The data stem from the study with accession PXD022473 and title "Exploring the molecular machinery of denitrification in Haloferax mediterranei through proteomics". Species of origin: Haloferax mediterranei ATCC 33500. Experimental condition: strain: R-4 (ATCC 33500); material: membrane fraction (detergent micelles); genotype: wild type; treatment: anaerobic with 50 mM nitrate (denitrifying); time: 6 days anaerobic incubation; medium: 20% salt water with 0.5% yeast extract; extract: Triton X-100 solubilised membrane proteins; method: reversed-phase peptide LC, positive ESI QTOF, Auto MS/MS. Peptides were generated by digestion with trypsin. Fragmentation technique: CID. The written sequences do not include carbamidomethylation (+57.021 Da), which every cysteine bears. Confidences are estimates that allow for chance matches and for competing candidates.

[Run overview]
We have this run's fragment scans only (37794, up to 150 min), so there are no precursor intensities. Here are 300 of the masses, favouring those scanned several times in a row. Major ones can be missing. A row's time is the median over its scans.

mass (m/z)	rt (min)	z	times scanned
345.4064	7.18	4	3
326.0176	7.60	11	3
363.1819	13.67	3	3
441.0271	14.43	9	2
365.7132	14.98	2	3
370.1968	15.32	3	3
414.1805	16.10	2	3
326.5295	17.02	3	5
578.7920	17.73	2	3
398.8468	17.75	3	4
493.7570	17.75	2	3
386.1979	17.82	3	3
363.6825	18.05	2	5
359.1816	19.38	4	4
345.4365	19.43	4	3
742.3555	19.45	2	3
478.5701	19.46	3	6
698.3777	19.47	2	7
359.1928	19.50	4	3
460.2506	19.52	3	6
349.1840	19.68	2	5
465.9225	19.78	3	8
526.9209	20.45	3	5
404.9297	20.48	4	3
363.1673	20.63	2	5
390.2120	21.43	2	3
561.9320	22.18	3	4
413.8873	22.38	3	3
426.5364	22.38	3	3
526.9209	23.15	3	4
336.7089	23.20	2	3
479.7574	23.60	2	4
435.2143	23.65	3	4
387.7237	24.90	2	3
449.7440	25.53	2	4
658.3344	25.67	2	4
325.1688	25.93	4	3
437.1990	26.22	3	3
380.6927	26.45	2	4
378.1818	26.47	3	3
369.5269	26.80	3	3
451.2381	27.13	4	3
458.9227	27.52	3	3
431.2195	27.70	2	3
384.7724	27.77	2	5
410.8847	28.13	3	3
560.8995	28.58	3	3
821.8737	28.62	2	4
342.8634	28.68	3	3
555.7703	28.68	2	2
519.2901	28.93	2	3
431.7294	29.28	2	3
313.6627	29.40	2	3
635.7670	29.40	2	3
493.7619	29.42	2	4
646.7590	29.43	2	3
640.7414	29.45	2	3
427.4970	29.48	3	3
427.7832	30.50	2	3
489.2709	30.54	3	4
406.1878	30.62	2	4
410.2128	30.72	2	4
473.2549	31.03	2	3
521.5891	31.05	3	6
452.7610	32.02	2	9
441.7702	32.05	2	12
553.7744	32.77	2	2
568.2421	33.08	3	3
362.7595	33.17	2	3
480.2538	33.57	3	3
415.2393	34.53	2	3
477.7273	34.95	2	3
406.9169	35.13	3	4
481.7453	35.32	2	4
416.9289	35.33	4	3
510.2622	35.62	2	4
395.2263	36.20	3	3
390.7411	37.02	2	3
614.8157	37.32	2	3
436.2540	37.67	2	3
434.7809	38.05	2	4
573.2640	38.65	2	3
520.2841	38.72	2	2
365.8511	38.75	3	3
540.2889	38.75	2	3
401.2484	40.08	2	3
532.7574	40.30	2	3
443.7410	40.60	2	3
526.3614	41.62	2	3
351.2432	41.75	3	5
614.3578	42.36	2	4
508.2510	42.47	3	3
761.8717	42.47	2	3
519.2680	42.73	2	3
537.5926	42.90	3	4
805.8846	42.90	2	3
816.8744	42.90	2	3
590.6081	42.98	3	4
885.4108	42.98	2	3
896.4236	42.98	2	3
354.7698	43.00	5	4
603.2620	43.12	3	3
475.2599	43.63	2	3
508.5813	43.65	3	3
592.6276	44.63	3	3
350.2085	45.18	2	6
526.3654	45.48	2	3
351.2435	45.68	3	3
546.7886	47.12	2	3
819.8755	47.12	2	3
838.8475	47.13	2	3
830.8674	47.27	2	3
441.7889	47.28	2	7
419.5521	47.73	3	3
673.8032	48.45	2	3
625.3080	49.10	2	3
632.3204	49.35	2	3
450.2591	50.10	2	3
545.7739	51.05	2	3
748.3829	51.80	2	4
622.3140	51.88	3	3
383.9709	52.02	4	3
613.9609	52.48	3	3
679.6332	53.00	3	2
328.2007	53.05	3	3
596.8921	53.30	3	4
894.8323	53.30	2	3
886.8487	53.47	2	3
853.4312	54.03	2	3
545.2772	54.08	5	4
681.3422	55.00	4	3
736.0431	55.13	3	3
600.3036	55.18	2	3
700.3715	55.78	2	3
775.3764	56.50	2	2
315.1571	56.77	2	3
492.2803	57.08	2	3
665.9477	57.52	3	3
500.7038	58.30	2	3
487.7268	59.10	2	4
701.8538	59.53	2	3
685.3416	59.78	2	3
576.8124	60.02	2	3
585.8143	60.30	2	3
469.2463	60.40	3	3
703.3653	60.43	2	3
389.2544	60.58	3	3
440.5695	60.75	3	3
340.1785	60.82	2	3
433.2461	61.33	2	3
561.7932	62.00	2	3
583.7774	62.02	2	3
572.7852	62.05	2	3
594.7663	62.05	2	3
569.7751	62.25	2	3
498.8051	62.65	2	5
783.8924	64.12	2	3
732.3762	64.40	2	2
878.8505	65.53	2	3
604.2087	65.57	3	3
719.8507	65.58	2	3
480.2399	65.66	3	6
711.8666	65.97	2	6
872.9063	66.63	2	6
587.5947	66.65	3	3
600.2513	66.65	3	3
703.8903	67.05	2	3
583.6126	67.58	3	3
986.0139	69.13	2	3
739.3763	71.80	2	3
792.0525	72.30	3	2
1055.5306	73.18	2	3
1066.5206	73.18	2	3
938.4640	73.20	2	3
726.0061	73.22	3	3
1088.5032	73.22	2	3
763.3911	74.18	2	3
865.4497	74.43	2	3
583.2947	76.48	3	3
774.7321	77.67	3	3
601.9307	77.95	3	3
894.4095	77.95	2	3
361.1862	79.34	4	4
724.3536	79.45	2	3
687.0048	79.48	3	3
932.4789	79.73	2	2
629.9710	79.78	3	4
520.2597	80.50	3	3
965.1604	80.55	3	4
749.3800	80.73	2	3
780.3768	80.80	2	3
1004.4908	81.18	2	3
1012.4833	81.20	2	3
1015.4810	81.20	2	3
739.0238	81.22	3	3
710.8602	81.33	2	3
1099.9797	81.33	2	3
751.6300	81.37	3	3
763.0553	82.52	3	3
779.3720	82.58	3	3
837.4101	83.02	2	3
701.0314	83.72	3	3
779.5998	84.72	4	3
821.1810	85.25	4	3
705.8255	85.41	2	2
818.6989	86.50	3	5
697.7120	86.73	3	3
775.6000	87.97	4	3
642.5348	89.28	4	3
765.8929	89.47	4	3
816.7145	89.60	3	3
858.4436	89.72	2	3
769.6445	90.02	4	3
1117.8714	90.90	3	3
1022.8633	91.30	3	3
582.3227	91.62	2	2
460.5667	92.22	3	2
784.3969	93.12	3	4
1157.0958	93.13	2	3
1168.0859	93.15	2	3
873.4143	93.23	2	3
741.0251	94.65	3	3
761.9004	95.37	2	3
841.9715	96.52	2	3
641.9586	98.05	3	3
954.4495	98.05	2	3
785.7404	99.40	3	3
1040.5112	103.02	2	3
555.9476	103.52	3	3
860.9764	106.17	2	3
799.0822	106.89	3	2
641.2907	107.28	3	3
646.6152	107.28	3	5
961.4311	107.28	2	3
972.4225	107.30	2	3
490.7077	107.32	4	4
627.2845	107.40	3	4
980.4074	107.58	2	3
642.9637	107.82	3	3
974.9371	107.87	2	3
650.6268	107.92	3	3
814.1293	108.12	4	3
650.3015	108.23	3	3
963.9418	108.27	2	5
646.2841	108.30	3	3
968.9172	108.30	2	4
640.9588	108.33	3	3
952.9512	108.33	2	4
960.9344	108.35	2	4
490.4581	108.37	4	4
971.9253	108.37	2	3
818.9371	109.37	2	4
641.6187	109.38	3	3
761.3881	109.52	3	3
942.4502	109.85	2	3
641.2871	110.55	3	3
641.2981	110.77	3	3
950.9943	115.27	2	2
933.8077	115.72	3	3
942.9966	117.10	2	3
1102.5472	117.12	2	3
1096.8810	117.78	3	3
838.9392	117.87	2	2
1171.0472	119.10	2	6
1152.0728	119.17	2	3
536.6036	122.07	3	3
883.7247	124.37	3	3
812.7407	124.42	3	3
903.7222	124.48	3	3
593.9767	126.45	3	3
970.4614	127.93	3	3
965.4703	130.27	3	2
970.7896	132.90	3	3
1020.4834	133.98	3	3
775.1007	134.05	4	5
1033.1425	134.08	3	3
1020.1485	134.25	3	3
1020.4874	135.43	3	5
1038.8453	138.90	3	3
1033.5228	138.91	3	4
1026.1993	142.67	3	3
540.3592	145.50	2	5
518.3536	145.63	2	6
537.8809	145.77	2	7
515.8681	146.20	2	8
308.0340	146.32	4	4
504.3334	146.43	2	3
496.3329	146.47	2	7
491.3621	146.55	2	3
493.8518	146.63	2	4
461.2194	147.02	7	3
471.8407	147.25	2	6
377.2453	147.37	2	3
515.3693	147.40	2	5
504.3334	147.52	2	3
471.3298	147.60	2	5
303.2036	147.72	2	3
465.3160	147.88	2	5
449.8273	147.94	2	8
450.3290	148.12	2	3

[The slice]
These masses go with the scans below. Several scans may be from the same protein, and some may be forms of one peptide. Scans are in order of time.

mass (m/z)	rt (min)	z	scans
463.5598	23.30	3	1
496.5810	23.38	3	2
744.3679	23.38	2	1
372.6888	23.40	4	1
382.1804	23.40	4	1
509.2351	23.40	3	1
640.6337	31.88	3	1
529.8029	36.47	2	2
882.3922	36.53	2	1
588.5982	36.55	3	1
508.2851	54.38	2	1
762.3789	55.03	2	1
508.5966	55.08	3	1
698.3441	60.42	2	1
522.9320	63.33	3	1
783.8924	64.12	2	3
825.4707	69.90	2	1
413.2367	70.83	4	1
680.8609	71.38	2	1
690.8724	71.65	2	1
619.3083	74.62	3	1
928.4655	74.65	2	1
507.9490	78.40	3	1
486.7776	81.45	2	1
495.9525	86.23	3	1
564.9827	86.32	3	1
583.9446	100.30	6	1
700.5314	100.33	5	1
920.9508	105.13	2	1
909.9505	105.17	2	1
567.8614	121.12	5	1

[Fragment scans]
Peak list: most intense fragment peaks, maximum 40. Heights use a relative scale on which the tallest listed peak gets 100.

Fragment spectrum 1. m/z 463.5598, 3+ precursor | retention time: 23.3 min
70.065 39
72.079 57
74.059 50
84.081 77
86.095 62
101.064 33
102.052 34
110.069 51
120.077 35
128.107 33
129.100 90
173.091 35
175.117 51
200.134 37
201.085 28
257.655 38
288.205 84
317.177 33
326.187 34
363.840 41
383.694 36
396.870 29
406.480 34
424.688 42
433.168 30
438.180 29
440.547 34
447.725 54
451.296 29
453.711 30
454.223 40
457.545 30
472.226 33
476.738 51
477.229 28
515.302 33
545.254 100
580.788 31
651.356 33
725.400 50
Possible sequences:
#1 AEVHGEDHPELR (prob. 99%)
Peaks accounted for: [(175.117, "y1"), (288.205, "y2"), (257.655, "y4^2+"), (651.356, "y5"), (326.187, "y5^2+"), (383.694, "y6^2+"), (545.254, "y9^2+"), (363.840, "y9^3+"), (201.085, "b2"), (438.180, "b8^2+"), (317.177, "y5-18^2+"), (173.091, "a2"), (457.545, "precursor-18^3+"), (70.065, "imm P"), (72.079, "imm V"), (86.095, "imm L/I"), (110.069, "imm H")]

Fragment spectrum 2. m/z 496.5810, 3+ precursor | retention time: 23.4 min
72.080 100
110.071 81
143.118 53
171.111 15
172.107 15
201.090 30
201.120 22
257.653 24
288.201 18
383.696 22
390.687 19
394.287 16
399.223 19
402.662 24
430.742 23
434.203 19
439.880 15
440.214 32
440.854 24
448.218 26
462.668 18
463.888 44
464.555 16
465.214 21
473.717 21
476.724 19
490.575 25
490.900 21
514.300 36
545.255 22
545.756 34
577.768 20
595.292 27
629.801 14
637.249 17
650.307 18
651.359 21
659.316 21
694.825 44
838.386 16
Compared with scan 1, the neutral mass is about 99.06 Da heavier. Recurring here: that scan's y2, y4^2+, y5, y6^2+ and y9^2+.
Possible sequences:
#1 VAEVHGEDHPELR (prob. 99%)
Peaks accounted for: [(288.201, "y2"), (514.300, "y4"), (257.653, "y4^2+"), (651.359, "y5"), (383.696, "y6^2+"), (448.218, "y7^2+"), (476.724, "y8^2+"), (545.255, "y9^2+"), (659.316, "y11^2+"), (439.880, "y11^3+"), (694.825, "y12^2+"), (171.111, "b2"), (399.223, "b4"), (650.307, "y11-18^2+"), (143.118, "a2"), (490.575, "precursor-18^3+"), (490.900, "precursor-17^3+"), (72.080, "imm V"), (110.071, "imm H")]

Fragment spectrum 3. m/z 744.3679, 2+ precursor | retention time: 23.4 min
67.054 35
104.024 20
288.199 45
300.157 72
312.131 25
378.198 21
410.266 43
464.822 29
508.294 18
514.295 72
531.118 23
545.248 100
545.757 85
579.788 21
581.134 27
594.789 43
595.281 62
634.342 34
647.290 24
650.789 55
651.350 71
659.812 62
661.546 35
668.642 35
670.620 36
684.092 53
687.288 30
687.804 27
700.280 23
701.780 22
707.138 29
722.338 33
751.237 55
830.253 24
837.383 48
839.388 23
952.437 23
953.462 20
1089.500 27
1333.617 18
Same neutral mass as scan 2, at another charge and at about the same time. Shared peaks include that scan's y2, y4, y5 and y9^2+.
Possible sequences:
#1 VAEVHGEDHPELR (prob. 99%)
Peaks accounted for: [(288.199, "y2"), (514.295, "y4"), (651.350, "y5"), (952.437, "y8"), (1089.500, "y9"), (545.248, "y9^2+"), (594.789, "y10^2+"), (300.157, "b3"), (722.338, "b7"), (837.383, "b8"), (650.789, "y11-17^2+")]

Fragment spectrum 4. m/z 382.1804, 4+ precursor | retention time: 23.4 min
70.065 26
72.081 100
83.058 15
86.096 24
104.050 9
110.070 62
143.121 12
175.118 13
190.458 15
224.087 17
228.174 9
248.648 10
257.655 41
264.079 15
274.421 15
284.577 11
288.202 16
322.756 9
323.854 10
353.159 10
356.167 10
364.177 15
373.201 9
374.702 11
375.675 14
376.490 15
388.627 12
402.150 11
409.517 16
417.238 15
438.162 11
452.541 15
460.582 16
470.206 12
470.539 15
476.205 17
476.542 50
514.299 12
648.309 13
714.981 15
Against scan 2, this peptide measures about 37.97 Da heavier. Recurring here: scan 2's y2, y4 and y4^2+.
Possible sequences:
#1 VAEVHGEDHPELR, carrying a potassium ion in place of a proton (+37.956 Da) at an undetermined site (prob. 90%)
Peaks accounted for: [(175.118, "y1"), (288.202, "y2"), (417.238, "y3"), (514.299, "y4"), (257.655, "y4^2+"), (376.490, "y9^3+"), (409.517, "y10^3+"), (476.205, "y12^3+"), (438.162, "b8^2+"), (248.648, "y4-18^2+"), (70.065, "imm P"), (72.081, "imm V"), (86.096, "imm L/I"), (110.070, "imm H")]

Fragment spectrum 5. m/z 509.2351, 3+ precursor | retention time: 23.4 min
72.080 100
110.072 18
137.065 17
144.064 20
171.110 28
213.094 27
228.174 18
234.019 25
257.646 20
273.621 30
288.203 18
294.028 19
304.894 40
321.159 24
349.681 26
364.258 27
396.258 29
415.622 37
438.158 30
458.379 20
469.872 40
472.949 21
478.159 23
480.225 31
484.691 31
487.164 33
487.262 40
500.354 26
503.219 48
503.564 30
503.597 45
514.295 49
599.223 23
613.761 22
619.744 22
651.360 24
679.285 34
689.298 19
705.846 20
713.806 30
The same neutral mass as scan 4, at another charge and at about the same time. Recurring here: scan 4's b8^2+, y2 and y4.
Possible sequences:
#1 VAEVHGEDHPELR, carrying a potassium ion in place of a proton (+37.956 Da) at an undetermined site (prob. 90%)
Peaks accounted for: [(288.203, "y2"), (514.295, "y4"), (651.360, "y5"), (613.761, "y10^2+"), (713.806, "y12^2+"), (171.110, "b2"), (438.158, "b8^2+"), (619.744, "b11^2+"), (503.219, "precursor-18^3+"), (503.564, "precursor-17^3+"), (72.080, "imm V"), (110.072, "imm H")]

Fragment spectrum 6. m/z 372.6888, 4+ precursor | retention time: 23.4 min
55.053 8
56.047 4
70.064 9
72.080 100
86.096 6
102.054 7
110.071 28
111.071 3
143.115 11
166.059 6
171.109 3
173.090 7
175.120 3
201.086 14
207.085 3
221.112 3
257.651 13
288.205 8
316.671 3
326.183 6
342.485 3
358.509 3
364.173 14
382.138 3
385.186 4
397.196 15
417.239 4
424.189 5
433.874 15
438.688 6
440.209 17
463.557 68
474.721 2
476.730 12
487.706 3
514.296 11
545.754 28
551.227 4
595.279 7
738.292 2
The same neutral mass as scan 2, in a different charge state and at about the same time. Recurring here: that scan's y2, y4, y4^2+ and y8^2+.
Possible sequences:
#1 VAEVHGEDHPELR (prob. 99%)
Peaks accounted for: [(175.120, "y1"), (288.205, "y2"), (417.239, "y3"), (514.296, "y4"), (257.651, "y4^2+"), (326.183, "y5^2+"), (476.730, "y8^2+"), (463.557, "y12^3+"), (143.115, "a2"), (173.090, "AE-28 internal"), (201.086, "AE internal"), (382.138, "EDH internal"), (70.064, "imm P"), (72.080, "imm V"), (86.096, "imm L/I"), (102.054, "imm E"), (110.071, "imm H")]

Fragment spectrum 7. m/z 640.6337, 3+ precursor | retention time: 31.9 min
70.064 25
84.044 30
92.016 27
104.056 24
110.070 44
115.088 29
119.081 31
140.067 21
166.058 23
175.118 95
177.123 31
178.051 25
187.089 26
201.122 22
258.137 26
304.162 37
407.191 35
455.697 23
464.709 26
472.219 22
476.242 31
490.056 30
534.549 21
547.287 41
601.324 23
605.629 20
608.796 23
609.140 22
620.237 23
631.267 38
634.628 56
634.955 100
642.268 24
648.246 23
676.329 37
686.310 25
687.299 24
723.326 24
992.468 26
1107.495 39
Possible sequences:
#1 RELTTFEDDHEATAER (prob. 99%)
Peaks accounted for: [(175.118, "y1"), (304.162, "y2"), (476.242, "y4"), (547.287, "y5"), (676.329, "y6"), (407.191, "y7^2+"), (464.709, "y8^2+"), (601.324, "b5"), (992.468, "b8"), (1107.495, "b9"), (687.299, "b11^2+"), (455.697, "y8-18^2+"), (634.628, "precursor-18^3+"), (634.955, "precursor-17^3+"), (84.044, "imm E-18"), (110.070, "imm H")]

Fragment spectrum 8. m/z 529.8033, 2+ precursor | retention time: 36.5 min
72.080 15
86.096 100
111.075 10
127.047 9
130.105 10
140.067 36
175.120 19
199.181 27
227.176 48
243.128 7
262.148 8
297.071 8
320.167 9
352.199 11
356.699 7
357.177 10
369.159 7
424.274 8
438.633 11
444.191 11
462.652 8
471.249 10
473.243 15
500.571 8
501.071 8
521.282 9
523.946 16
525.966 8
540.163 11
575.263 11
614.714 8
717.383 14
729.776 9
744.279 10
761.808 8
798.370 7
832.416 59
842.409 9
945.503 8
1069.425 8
Possible sequences:
#1 ILDEQVVSR (prob. 90%)
Peaks accounted for: [(175.120, "y1"), (262.148, "y2"), (717.383, "y6"), (832.416, "y7"), (945.503, "y8"), (227.176, "b2"), (471.249, "b4"), (199.181, "a2"), (521.282, "precursor-17^2+"), (357.177, "EQV internal"), (72.080, "imm V"), (86.096, "imm L/I")]

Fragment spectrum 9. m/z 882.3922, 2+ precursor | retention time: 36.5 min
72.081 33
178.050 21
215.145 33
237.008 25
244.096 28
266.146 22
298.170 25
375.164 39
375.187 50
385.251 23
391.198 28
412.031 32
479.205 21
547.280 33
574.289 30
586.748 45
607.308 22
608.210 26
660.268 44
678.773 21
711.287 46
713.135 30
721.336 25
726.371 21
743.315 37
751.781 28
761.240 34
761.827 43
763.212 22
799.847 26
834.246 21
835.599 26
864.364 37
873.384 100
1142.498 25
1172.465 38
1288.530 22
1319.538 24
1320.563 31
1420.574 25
Possible sequences:
#1 ELTTFEDDHEATAER (prob. 90%)
Peaks accounted for: [(547.280, "y5"), (1172.465, "y10"), (586.748, "y10^2+"), (1319.538, "y11"), (660.268, "y11^2+"), (1420.574, "y12"), (721.336, "b6"), (1288.530, "b11"), (574.289, "b5-18"), (873.384, "precursor-18^2+")]

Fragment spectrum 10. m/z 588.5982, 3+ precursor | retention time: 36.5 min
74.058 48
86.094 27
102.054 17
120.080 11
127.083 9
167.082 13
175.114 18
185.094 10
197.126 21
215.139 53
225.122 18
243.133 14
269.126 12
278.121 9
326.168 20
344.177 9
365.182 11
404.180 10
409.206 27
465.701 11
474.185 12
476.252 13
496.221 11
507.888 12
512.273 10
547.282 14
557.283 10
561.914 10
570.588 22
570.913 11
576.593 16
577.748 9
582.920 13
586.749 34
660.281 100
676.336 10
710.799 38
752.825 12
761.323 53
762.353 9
Same neutral mass as scan 9, at another charge and at about the same time. Shared peaks include scan 9's y5, y10^2+ and y11^2+.
Possible sequences:
#1 ELTTFEDDHEATAER (prob. 99%)
Peaks accounted for: [(476.252, "y4"), (547.282, "y5"), (676.336, "y6"), (586.749, "y10^2+"), (660.281, "y11^2+"), (710.799, "y12^2+"), (761.323, "y13^2+"), (507.888, "y13^3+"), (243.133, "b2"), (344.177, "b3"), (577.748, "y10-18^2+"), (752.825, "y13-17^2+"), (225.122, "b2-18"), (326.168, "b3-18"), (102.054, "a1"), (215.139, "a2"), (582.920, "precursor-17^3+"), (86.094, "imm L/I"), (120.080, "imm F")]

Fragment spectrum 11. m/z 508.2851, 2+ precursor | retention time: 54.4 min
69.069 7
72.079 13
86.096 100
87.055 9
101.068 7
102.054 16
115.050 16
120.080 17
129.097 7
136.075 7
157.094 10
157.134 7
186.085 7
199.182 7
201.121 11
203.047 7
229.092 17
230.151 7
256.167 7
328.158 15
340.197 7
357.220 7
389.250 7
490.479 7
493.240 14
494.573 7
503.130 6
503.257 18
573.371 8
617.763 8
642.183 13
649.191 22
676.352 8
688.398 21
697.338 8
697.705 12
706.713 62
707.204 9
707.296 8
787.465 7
Possible sequences:
#1 (carb)-ANVDIATIR (prob. 90%)
Peaks accounted for: [(389.250, "y3"), (573.371, "y5"), (688.398, "y6"), (787.465, "y7"), (115.050, "b1"), (229.092, "b2"), (328.158, "b3"), (87.055, "a1"), (72.079, "imm V"), (86.096, "imm L/I")]

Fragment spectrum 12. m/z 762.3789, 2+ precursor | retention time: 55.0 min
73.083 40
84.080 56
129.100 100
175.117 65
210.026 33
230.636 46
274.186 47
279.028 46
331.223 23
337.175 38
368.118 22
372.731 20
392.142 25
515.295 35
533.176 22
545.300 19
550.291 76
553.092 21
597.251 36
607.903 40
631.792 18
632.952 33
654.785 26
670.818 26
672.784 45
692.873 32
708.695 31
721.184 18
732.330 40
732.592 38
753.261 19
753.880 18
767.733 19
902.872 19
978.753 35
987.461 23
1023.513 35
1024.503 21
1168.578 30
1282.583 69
Possible sequences:
#1 KLDSGGSLTDFEVR (prob. 90%)
Peaks accounted for: [(175.117, "y1"), (274.186, "y2"), (550.291, "y4"), (1023.513, "y9"), (1282.583, "y12"), (753.880, "precursor-17^2+"), (392.142, "DFE internal"), (84.080, "imm K-17")]

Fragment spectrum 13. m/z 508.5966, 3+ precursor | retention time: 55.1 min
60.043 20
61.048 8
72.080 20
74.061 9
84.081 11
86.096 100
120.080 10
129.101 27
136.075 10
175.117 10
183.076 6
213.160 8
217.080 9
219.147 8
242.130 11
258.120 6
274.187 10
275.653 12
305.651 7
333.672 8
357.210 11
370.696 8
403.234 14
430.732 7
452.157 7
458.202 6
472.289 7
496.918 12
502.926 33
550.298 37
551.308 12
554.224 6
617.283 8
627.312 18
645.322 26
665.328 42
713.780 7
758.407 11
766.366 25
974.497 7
Same neutral mass as scan 12, at another charge and at about the same time. Recurring here: scan 12's y1, y2 and y4.
Possible sequences:
#1 KLDSGGSLTDFEVR (prob. 99%)
Peaks accounted for: [(175.117, "y1"), (274.187, "y2"), (403.234, "y3"), (550.298, "y4"), (275.653, "y4^2+"), (665.328, "y5"), (766.366, "y6"), (357.210, "b3"), (645.322, "b7"), (758.407, "b8"), (974.497, "b10"), (242.130, "b5-18^2+"), (627.312, "b7-18"), (370.696, "b8-18^2+"), (617.283, "b12-17^2+"), (502.926, "precursor-17^3+"), (217.080, "TD internal"), (60.043, "imm S"), (72.080, "imm V"), (74.061, "imm T"), (84.081, "imm K-17"), (86.096, "imm L/I"), (120.080, "imm F")]

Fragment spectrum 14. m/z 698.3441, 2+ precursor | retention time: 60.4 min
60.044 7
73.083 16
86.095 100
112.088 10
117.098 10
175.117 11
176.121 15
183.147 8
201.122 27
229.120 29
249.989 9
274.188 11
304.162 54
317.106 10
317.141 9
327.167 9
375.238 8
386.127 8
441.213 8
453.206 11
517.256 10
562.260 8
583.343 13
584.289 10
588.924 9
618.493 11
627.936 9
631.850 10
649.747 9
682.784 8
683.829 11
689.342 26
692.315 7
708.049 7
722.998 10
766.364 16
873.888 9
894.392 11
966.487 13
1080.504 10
Against scan 13, this peptide measures about 128.09 Da lighter. Recurring here: scan 13's y1, y2 and y6. Moved by the same mass: that scan's b3 to 229.120 (b2 here).
Possible sequences:
#1 LDSGGSLTDFEVR (prob. 90%)
Peaks accounted for: [(175.117, "y1"), (274.188, "y2"), (766.364, "y6"), (966.487, "y8"), (584.289, "y11^2+"), (229.120, "b2"), (201.122, "a2"), (689.342, "precursor-18^2+"), (60.044, "imm S"), (86.095, "imm L/I"), (112.088, "imm R-17")]

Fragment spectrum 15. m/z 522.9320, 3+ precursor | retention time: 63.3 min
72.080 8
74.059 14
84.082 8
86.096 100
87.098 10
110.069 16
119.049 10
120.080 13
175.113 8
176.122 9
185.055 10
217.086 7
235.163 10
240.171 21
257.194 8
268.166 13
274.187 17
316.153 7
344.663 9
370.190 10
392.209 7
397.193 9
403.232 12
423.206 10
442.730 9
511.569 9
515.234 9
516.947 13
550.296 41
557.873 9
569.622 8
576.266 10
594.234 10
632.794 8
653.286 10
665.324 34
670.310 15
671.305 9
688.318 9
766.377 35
Possible sequences:
#1 (carb)-KLDSGGSLTDFEVR (prob. 20%)
#2 K(carb)LDSGGSLTDFEVR (prob. 15%)
The site of the modification is ambiguous.
Peaks accounted for (first sequence): [(274.187, "y2"), (403.232, "y3"), (550.296, "y4"), (665.324, "y5"), (766.377, "y6"), (688.318, "b7"), (344.663, "b7^2+"), (632.794, "y12-18^2+"), (268.166, "b2-17"), (670.310, "b7-18"), (671.305, "b7-17"), (392.209, "b8-18^2+"), (442.730, "b9-18^2+"), (257.194, "a2"), (72.080, "imm V"), (74.059, "imm T"), (84.082, "imm K-17"), (86.096, "imm L/I"), (120.080, "imm F"), (87.098, "imm L/I M+1")]

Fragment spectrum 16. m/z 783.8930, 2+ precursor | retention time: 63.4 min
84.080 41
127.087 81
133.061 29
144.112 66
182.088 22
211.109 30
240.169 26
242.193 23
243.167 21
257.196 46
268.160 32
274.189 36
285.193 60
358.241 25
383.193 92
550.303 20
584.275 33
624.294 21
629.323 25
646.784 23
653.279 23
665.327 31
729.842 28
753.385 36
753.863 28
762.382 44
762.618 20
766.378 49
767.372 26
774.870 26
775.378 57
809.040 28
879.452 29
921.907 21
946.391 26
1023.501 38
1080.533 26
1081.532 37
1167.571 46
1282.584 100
Against scan 13, the neutral mass is about 43.00 Da heavier. Shared peaks include scan 13's y2, y4, y5 and y6.
Possible sequences:
#1 K(carb)LDSGGSLTDFEVR (prob. 85%)
Peaks accounted for: [(274.189, "y2"), (550.303, "y4"), (665.327, "y5"), (766.378, "y6"), (879.452, "y7"), (1023.501, "y9"), (1080.533, "y10"), (1167.571, "y11"), (584.275, "y11^2+"), (1282.584, "y12"), (285.193, "b2"), (383.193, "b3-17"), (144.112, "a1"), (257.196, "a2"), (775.378, "precursor-17^2+")]

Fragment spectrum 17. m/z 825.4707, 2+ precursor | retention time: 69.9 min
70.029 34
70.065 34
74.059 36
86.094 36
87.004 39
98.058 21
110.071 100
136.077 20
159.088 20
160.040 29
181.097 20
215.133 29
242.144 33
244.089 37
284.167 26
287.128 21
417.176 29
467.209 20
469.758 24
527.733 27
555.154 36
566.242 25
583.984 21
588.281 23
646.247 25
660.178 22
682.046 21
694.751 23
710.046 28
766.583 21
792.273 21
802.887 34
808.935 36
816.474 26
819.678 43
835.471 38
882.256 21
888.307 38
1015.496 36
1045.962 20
Possible sequences:
#1 LREELPSLESLVHK (prob. 60%)
Peaks accounted for: [(284.167, "y2"), (816.474, "precursor-18^2+"), (70.065, "imm P"), (86.094, "imm L/I"), (110.071, "imm H")]

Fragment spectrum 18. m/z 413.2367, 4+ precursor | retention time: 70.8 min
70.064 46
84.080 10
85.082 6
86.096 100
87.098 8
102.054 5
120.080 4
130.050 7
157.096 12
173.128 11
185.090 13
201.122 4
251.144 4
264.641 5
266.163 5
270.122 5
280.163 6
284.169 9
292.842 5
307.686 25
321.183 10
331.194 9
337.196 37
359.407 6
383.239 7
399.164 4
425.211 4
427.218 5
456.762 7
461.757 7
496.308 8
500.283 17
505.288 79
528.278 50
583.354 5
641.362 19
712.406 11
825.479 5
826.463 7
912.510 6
Possible sequences:
#1 LREELPSLESLVHK (prob. 99%)
Peaks accounted for: [(284.169, "y2"), (383.239, "y3"), (583.354, "y5"), (712.406, "y6"), (825.479, "y7"), (912.510, "y8"), (456.762, "y8^2+"), (505.288, "y9^2+"), (337.196, "y9^3+"), (528.278, "b4"), (264.641, "b4^2+"), (641.362, "b5"), (321.183, "b5^2+"), (266.163, "y2-18"), (500.283, "a4"), (157.096, "PS-28 internal"), (173.128, "SL-28 internal"), (185.090, "PS internal"), (201.122, "SL internal"), (427.218, "ELPS internal"), (70.064, "imm P"), (84.080, "imm K-17"), (86.096, "imm L/I"), (102.054, "imm E"), (87.098, "imm L/I M+1")]

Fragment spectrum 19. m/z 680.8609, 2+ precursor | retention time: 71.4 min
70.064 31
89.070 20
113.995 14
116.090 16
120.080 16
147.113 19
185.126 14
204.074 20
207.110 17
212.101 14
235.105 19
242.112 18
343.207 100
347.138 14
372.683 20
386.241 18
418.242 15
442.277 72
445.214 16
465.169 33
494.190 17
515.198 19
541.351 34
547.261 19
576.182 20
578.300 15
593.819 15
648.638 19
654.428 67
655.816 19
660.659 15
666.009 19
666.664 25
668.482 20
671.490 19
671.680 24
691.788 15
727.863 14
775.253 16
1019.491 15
Possible sequences:
#1 FSDDELLVVPAR (prob. 99%)
Peaks accounted for: [(343.207, "y3"), (442.277, "y4"), (541.351, "y5"), (654.428, "y6"), (235.105, "b2"), (465.169, "b4"), (576.182, "b5-18"), (207.110, "a2"), (70.064, "imm P"), (120.080, "imm F")]

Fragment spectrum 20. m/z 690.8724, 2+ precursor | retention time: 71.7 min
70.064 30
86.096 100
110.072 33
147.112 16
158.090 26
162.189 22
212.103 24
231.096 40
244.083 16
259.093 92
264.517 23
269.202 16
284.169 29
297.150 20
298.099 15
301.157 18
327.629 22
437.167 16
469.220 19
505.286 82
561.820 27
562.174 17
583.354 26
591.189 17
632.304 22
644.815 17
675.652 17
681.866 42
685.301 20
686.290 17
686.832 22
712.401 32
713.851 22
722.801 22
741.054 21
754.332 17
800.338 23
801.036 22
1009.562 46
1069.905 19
Compared with scan 18, this peptide measures about 269.19 Da lighter. Recurring here: scan 18's y2, y5, y6 and y9^2+. Shifted by that mass: that scan's b4 to 259.093 (b2 here).
Possible sequences:
#1 EELPSLESLVHK (prob. 99%)
Peaks accounted for: [(147.112, "y1"), (284.169, "y2"), (583.354, "y5"), (712.401, "y6"), (1009.562, "y9"), (505.286, "y9^2+"), (561.820, "y10^2+"), (259.093, "b2"), (469.220, "b4"), (231.096, "a2"), (681.866, "precursor-18^2+"), (70.064, "imm P"), (86.096, "imm L/I"), (110.072, "imm H")]

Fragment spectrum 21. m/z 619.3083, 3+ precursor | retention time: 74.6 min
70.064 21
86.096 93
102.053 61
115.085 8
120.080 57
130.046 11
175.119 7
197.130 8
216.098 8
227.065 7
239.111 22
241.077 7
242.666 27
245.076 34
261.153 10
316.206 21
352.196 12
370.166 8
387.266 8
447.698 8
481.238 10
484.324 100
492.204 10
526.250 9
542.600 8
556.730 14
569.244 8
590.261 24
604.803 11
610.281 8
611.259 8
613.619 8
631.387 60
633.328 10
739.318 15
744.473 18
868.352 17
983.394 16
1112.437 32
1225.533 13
Possible sequences:
#1 THIEEEEDELFPIVR (prob. 99%)
Peaks accounted for: [(175.119, "y1"), (387.266, "y3"), (484.324, "y4"), (242.666, "y4^2+"), (631.387, "y5"), (316.206, "y5^2+"), (744.473, "y6"), (239.111, "b2"), (352.196, "b3"), (481.238, "b4"), (610.281, "b5"), (739.318, "b6"), (370.166, "b6^2+"), (868.352, "b7"), (983.394, "b8"), (492.204, "b8^2+"), (1112.437, "b9"), (556.730, "b9^2+"), (1225.533, "b10"), (227.065, "ED-18 internal"), (245.076, "ED internal"), (70.064, "imm P"), (86.096, "imm L/I"), (102.053, "imm E"), (120.080, "imm F")]

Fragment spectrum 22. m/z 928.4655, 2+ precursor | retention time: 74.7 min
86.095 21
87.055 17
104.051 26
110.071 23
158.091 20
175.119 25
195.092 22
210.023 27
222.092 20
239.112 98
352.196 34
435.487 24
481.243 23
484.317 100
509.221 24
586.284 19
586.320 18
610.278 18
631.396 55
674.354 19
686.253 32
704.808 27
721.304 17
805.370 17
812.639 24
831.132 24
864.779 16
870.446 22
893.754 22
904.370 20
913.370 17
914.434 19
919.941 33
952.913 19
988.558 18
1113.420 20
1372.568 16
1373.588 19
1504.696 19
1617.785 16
Same neutral mass as scan 21, at another charge and at about the same time. Shared peaks include that scan's b2, b3, b4, b5, y1, y4 and y5.
Possible sequences:
#1 THIEEEEDELFPIVR (prob. 99%)
Peaks accounted for: [(175.119, "y1"), (484.317, "y4"), (631.396, "y5"), (988.558, "y8"), (1504.696, "y12"), (1617.785, "y13"), (239.112, "b2"), (352.196, "b3"), (481.243, "b4"), (610.278, "b5"), (1372.568, "b11"), (158.091, "y1-17"), (721.304, "b6-18"), (919.941, "precursor-17^2+"), (86.095, "imm L/I"), (110.071, "imm H")]

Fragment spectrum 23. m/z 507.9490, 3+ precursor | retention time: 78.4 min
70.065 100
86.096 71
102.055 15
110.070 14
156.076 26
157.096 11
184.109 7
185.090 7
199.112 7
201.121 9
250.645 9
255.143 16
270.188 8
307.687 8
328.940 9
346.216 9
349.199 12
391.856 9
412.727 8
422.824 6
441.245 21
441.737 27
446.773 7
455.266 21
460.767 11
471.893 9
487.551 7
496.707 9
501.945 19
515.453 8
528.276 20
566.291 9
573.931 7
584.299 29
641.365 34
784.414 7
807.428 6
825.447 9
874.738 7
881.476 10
Against scan 18, this peptide measures about 128.09 Da lighter. The peaks in common include that scan's b4 and b5. Moved by the same mass: scan 18's y2 to 156.076 (y1 here), y3 to 255.143 (y2 here), y5 to 455.266 (y4 here), y6 to 584.299 (y5 here), y8 to 784.414 (y7 here).
Possible sequences:
#1 LREELPSLESLVH (prob. 99%)
Peaks accounted for: [(156.076, "y1"), (255.143, "y2"), (455.266, "y4"), (584.299, "y5"), (349.199, "y6^2+"), (784.414, "y7"), (881.476, "y8"), (441.245, "y8^2+"), (270.188, "b2"), (528.276, "b4"), (641.365, "b5"), (825.447, "b7"), (566.291, "y5-18"), (807.428, "b7-18"), (460.767, "b8-18^2+"), (501.945, "precursor-18^3+"), (201.121, "SL internal"), (70.065, "imm P"), (86.096, "imm L/I"), (102.055, "imm E"), (110.070, "imm H")]

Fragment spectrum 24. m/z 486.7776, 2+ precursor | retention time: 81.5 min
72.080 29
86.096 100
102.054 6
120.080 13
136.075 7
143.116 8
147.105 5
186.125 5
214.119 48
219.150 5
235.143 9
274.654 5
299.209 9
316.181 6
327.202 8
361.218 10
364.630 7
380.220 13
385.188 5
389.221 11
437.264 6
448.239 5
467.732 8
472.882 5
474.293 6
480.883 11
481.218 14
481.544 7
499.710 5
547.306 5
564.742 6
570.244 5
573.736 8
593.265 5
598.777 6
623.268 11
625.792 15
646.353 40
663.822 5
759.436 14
Possible sequences:
#1 NVLGDVEVK (prob. 75%)
Peaks accounted for: [(474.293, "y4"), (646.353, "y6"), (759.436, "y7"), (380.220, "y7^2+"), (214.119, "b2"), (327.202, "b3"), (186.125, "a2"), (299.209, "a3"), (72.080, "imm V"), (86.096, "imm L/I"), (102.054, "imm E")]

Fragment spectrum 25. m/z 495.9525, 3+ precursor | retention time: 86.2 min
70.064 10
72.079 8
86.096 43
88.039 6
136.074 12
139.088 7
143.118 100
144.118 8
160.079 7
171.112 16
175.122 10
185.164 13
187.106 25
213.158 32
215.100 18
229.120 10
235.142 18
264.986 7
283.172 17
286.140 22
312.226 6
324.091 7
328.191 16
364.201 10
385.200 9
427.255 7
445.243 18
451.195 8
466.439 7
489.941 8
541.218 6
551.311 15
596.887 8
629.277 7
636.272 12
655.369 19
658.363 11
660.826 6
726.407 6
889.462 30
Possible sequences:
#1 GLDVLVYAPHFVR (prob. 90%)
Peaks accounted for: [(175.122, "y1"), (655.369, "y5"), (328.191, "y5^2+"), (726.407, "y6"), (889.462, "y7"), (445.243, "y7^2+"), (551.311, "y9^2+"), (658.363, "y11^2+"), (171.112, "b2"), (286.140, "b3"), (143.118, "a2"), (489.941, "precursor-18^3+"), (229.120, "LD internal"), (427.255, "DVLV internal"), (70.064, "imm P"), (72.079, "imm V"), (86.096, "imm L/I"), (88.039, "imm D"), (136.074, "imm Y")]

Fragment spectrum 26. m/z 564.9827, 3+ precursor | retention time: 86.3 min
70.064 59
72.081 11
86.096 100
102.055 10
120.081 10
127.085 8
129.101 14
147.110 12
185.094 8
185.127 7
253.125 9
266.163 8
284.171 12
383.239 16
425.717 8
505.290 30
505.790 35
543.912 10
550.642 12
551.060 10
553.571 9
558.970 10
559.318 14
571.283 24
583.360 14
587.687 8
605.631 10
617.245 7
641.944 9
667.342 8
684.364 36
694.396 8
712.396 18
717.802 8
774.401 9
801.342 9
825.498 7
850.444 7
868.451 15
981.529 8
Against scan 18, this peptide measures about 43.01 Da heavier. The peaks in common include that scan's y2, y3, y5, y6, y7 and y9^2+. Moved by the same mass: that scan's b4 to 571.283, b5 to 684.364.
Possible sequences:
#1 (carb)-LREELPSLESLVHK (prob. 75%)
Peaks accounted for: [(284.171, "y2"), (383.239, "y3"), (583.360, "y5"), (712.396, "y6"), (825.498, "y7"), (505.290, "y9^2+"), (571.283, "b4"), (684.364, "b5"), (868.451, "b7"), (981.529, "b8"), (266.163, "y2-18"), (694.396, "y6-18"), (667.342, "b5-17"), (850.444, "b7-18"), (425.717, "b7-18^2+"), (129.101, "a1"), (558.970, "precursor-18^3+"), (70.064, "imm P"), (72.081, "imm V"), (86.096, "imm L/I"), (102.055, "imm E"), (505.790, "y9^2+ M+1")]

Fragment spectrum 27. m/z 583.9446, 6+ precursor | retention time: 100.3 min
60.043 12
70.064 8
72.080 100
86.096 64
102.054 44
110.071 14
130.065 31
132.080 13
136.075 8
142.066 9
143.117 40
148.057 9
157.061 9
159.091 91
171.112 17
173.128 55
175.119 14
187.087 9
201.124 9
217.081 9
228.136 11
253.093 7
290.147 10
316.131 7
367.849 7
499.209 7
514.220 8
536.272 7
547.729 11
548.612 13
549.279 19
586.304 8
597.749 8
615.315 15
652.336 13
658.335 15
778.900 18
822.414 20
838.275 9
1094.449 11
Possible sequences:
#1 AVQESHDEESVEWESLSELVNHIVSTHHDR (prob. 90%)
Peaks accounted for: [(175.119, "y1"), (290.147, "y2"), (367.849, "y9^3+"), (778.900, "y13^2+"), (822.414, "y14^2+"), (548.612, "y14^3+"), (586.304, "y15^3+"), (615.315, "y16^3+"), (658.335, "y17^3+"), (171.112, "b2"), (1094.449, "b10-18"), (547.729, "b10-18^2+"), (597.749, "b11-17^2+"), (143.117, "a2"), (173.128, "SL-28 internal"), (201.124, "SL internal"), (217.081, "ES internal"), (228.136, "VQ internal"), (253.093, "HD internal"), (316.131, "EW internal"), (60.043, "imm S"), (72.080, "imm V"), (86.096, "imm L/I"), (102.054, "imm E"), (110.071, "imm H"), (159.091, "imm W")]

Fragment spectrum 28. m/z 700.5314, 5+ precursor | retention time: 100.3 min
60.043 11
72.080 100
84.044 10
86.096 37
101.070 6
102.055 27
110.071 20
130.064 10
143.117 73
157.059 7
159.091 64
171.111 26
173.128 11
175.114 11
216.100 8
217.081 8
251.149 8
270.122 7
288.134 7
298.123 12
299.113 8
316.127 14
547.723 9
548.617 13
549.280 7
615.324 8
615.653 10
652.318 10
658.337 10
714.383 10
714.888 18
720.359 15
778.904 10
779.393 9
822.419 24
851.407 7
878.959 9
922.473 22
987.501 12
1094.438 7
The same neutral mass as scan 27, in a different charge state and at about the same time. Shared peaks include scan 27's b2, y13^2+, y14^2+, y14^3+, y16^3+ and y17^3+.
Possible sequences:
#1 AVQESHDEESVEWESLSELVNHIVSTHHDR (prob. 90%)
Peaks accounted for: [(851.407, "y7"), (714.383, "y12^2+"), (778.904, "y13^2+"), (822.419, "y14^2+"), (548.617, "y14^3+"), (878.959, "y15^2+"), (922.473, "y16^2+"), (615.324, "y16^3+"), (658.337, "y17^3+"), (720.359, "y18^3+"), (171.111, "b2"), (1094.438, "b10-18"), (547.723, "b10-18^2+"), (143.117, "a2"), (217.081, "ES internal"), (251.149, "HI internal"), (60.043, "imm S"), (72.080, "imm V"), (84.044, "imm E-18"), (86.096, "imm L/I"), (101.070, "imm Q"), (102.055, "imm E"), (110.071, "imm H"), (159.091, "imm W"), (615.653, "y16^3+ M+1")]

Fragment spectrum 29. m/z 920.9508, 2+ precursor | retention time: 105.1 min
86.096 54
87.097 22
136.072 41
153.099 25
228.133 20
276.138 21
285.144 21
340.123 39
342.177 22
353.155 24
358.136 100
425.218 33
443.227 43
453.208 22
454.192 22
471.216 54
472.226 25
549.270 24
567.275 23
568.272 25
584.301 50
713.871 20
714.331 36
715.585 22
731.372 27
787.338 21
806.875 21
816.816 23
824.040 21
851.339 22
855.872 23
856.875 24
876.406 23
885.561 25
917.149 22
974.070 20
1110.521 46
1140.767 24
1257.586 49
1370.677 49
Possible sequences:
#1 ENNILFPTVVSTLDADA with a sodium ion in place of a proton (+21.982 Da); the site is not settled (prob. 40%)
Peaks accounted for: [(1110.521, "y11"), (1257.586, "y12"), (1370.677, "y13"), (358.136, "b3"), (471.216, "b4"), (584.301, "b5"), (731.372, "b6"), (340.123, "b3-18"), (453.208, "b4-18"), (454.192, "b4-17"), (567.275, "b5-17"), (228.133, "NI internal"), (342.177, "NNI internal"), (86.096, "imm L/I")]

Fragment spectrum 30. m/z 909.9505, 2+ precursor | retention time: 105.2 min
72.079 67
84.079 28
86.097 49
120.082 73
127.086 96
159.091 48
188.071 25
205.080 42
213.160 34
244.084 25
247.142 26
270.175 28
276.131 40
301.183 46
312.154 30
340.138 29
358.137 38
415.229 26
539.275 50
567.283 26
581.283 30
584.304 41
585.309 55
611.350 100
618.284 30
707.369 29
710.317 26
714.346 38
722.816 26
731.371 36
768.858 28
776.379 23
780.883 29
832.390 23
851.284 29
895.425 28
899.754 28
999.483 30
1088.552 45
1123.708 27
Possible sequences:
#1 ENNILFPTVVSTLDADA (prob. 85%)
Peaks accounted for: [(205.080, "y2"), (1088.552, "y11"), (358.137, "b3"), (584.304, "b5"), (731.371, "b6"), (567.283, "b5-17"), (714.346, "b6-17"), (72.079, "imm V"), (86.097, "imm L/I"), (120.082, "imm F")]

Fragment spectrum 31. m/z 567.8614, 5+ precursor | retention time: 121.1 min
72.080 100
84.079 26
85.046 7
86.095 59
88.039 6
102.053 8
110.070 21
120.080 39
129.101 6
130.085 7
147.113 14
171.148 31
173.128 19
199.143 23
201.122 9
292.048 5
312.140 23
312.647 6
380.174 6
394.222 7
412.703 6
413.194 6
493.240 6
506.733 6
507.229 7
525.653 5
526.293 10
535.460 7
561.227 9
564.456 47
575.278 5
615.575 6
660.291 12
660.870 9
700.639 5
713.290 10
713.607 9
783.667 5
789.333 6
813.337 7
Possible sequences: no reliable match

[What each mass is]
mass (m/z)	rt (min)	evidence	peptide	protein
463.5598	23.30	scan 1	AEVHGEDHPELR	Hemerythrin HHE cation binding region (I3R9R8)
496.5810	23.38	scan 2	VAEVHGEDHPELR	Hemerythrin HHE cation binding region (I3R9R8)
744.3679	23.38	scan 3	VAEVHGEDHPELR	Hemerythrin HHE cation binding region (I3R9R8)
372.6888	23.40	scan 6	VAEVHGEDHPELR	Hemerythrin HHE cation binding region (I3R9R8)
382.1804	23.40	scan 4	VAEVHGEDHPELR plus a potassium ion in place of a proton (+37.956 Da), site not determined	Hemerythrin HHE cation binding region (I3R9R8)
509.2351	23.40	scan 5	VAEVHGEDHPELR plus a potassium ion in place of a proton (+37.956 Da), site not determined	Hemerythrin HHE cation binding region (I3R9R8)
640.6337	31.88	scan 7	RELTTFEDDHEATAER	Hemerythrin HHE cation binding region (I3R9R8)
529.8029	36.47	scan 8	ILDEQVVSR	Metal-dependent phosphoesterase (I3R2E3)
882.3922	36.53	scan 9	ELTTFEDDHEATAER	Hemerythrin HHE cation binding region (I3R9R8)
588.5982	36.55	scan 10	ELTTFEDDHEATAER	Hemerythrin HHE cation binding region (I3R9R8)
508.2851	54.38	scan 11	(carb)-ANVDIATIR	Hemerythrin HHE cation binding region (I3R9R8)
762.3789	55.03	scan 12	KLDSGGSLTDFEVR	Hemerythrin HHE cation binding region (I3R9R8)
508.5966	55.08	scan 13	KLDSGGSLTDFEVR	Hemerythrin HHE cation binding region (I3R9R8)
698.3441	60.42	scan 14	LDSGGSLTDFEVR	Hemerythrin HHE cation binding region (I3R9R8)
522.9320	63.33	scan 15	(carb)-KLDSGGSLTDFEVR (only a guess)	Hemerythrin HHE cation binding region (I3R9R8), if the peptide is right
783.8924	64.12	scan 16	K(carb)LDSGGSLTDFEVR	Hemerythrin HHE cation binding region (I3R9R8)
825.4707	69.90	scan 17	LREELPSLESLVHK (uncertain)	Hemerythrin HHE cation binding region (I3R9R8), if the peptide is right
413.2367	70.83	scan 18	LREELPSLESLVHK	Hemerythrin HHE cation binding region (I3R9R8)
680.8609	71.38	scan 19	FSDDELLVVPAR	Metal-dependent phosphoesterase (I3R2E3)
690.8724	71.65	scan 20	EELPSLESLVHK	Hemerythrin HHE cation binding region (I3R9R8)
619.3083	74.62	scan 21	THIEEEEDELFPIVR	Hemerythrin HHE cation binding region (I3R9R8)
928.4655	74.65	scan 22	THIEEEEDELFPIVR	Hemerythrin HHE cation binding region (I3R9R8)
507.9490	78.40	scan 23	LREELPSLESLVH	Hemerythrin HHE cation binding region (I3R9R8)
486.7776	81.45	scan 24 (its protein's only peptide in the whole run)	NVLGDVEVK (uncertain)	Uncharacterized protein (I3R0Z2), if the peptide is right (rests on one peptide)
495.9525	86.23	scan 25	GLDVLVYAPHFVR	Metal-dependent phosphoesterase (I3R2E3)
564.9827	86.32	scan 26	(carb)-LREELPSLESLVHK (uncertain)	Hemerythrin HHE cation binding region (I3R9R8), if the peptide is right
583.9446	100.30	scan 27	AVQESHDEESVEWESLSELVNHIVSTHHDR	Hemerythrin HHE cation binding region (I3R9R8)
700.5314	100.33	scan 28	AVQESHDEESVEWESLSELVNHIVSTHHDR	Hemerythrin HHE cation binding region (I3R9R8)
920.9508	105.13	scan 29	ENNILFPTVVSTLDADA with a sodium ion in place of a proton (+21.982 Da); the site is not settled (only a guess)	Hemerythrin HHE cation binding region (I3R9R8), if the peptide is right
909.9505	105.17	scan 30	ENNILFPTVVSTLDADA	Hemerythrin HHE cation binding region (I3R9R8)
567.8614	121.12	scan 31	unassigned	-

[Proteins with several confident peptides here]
- Scans 1, 2, 3, 4, 5, 6, 7, 9, 10, 11, 12, 13, 14, 16, 18, 20, 21, 22, 23, 27, 28 and 30: 13 peptides of Hemerythrin HHE cation binding region (HFX_5144, I3R9R8). These scans cover residues 52-60, 65-121, 136-164, 168-183 and 225-241 of its 241 residues. Scans 15, 17, 26 and 29 may belong here too.
- Scans 8, 19 and 25: 3 peptides of Metal-dependent phosphoesterase (HFX_0680, I3R2E3). These scans cover residues 15-23, 28-40 and 51-62 of its 254 residues.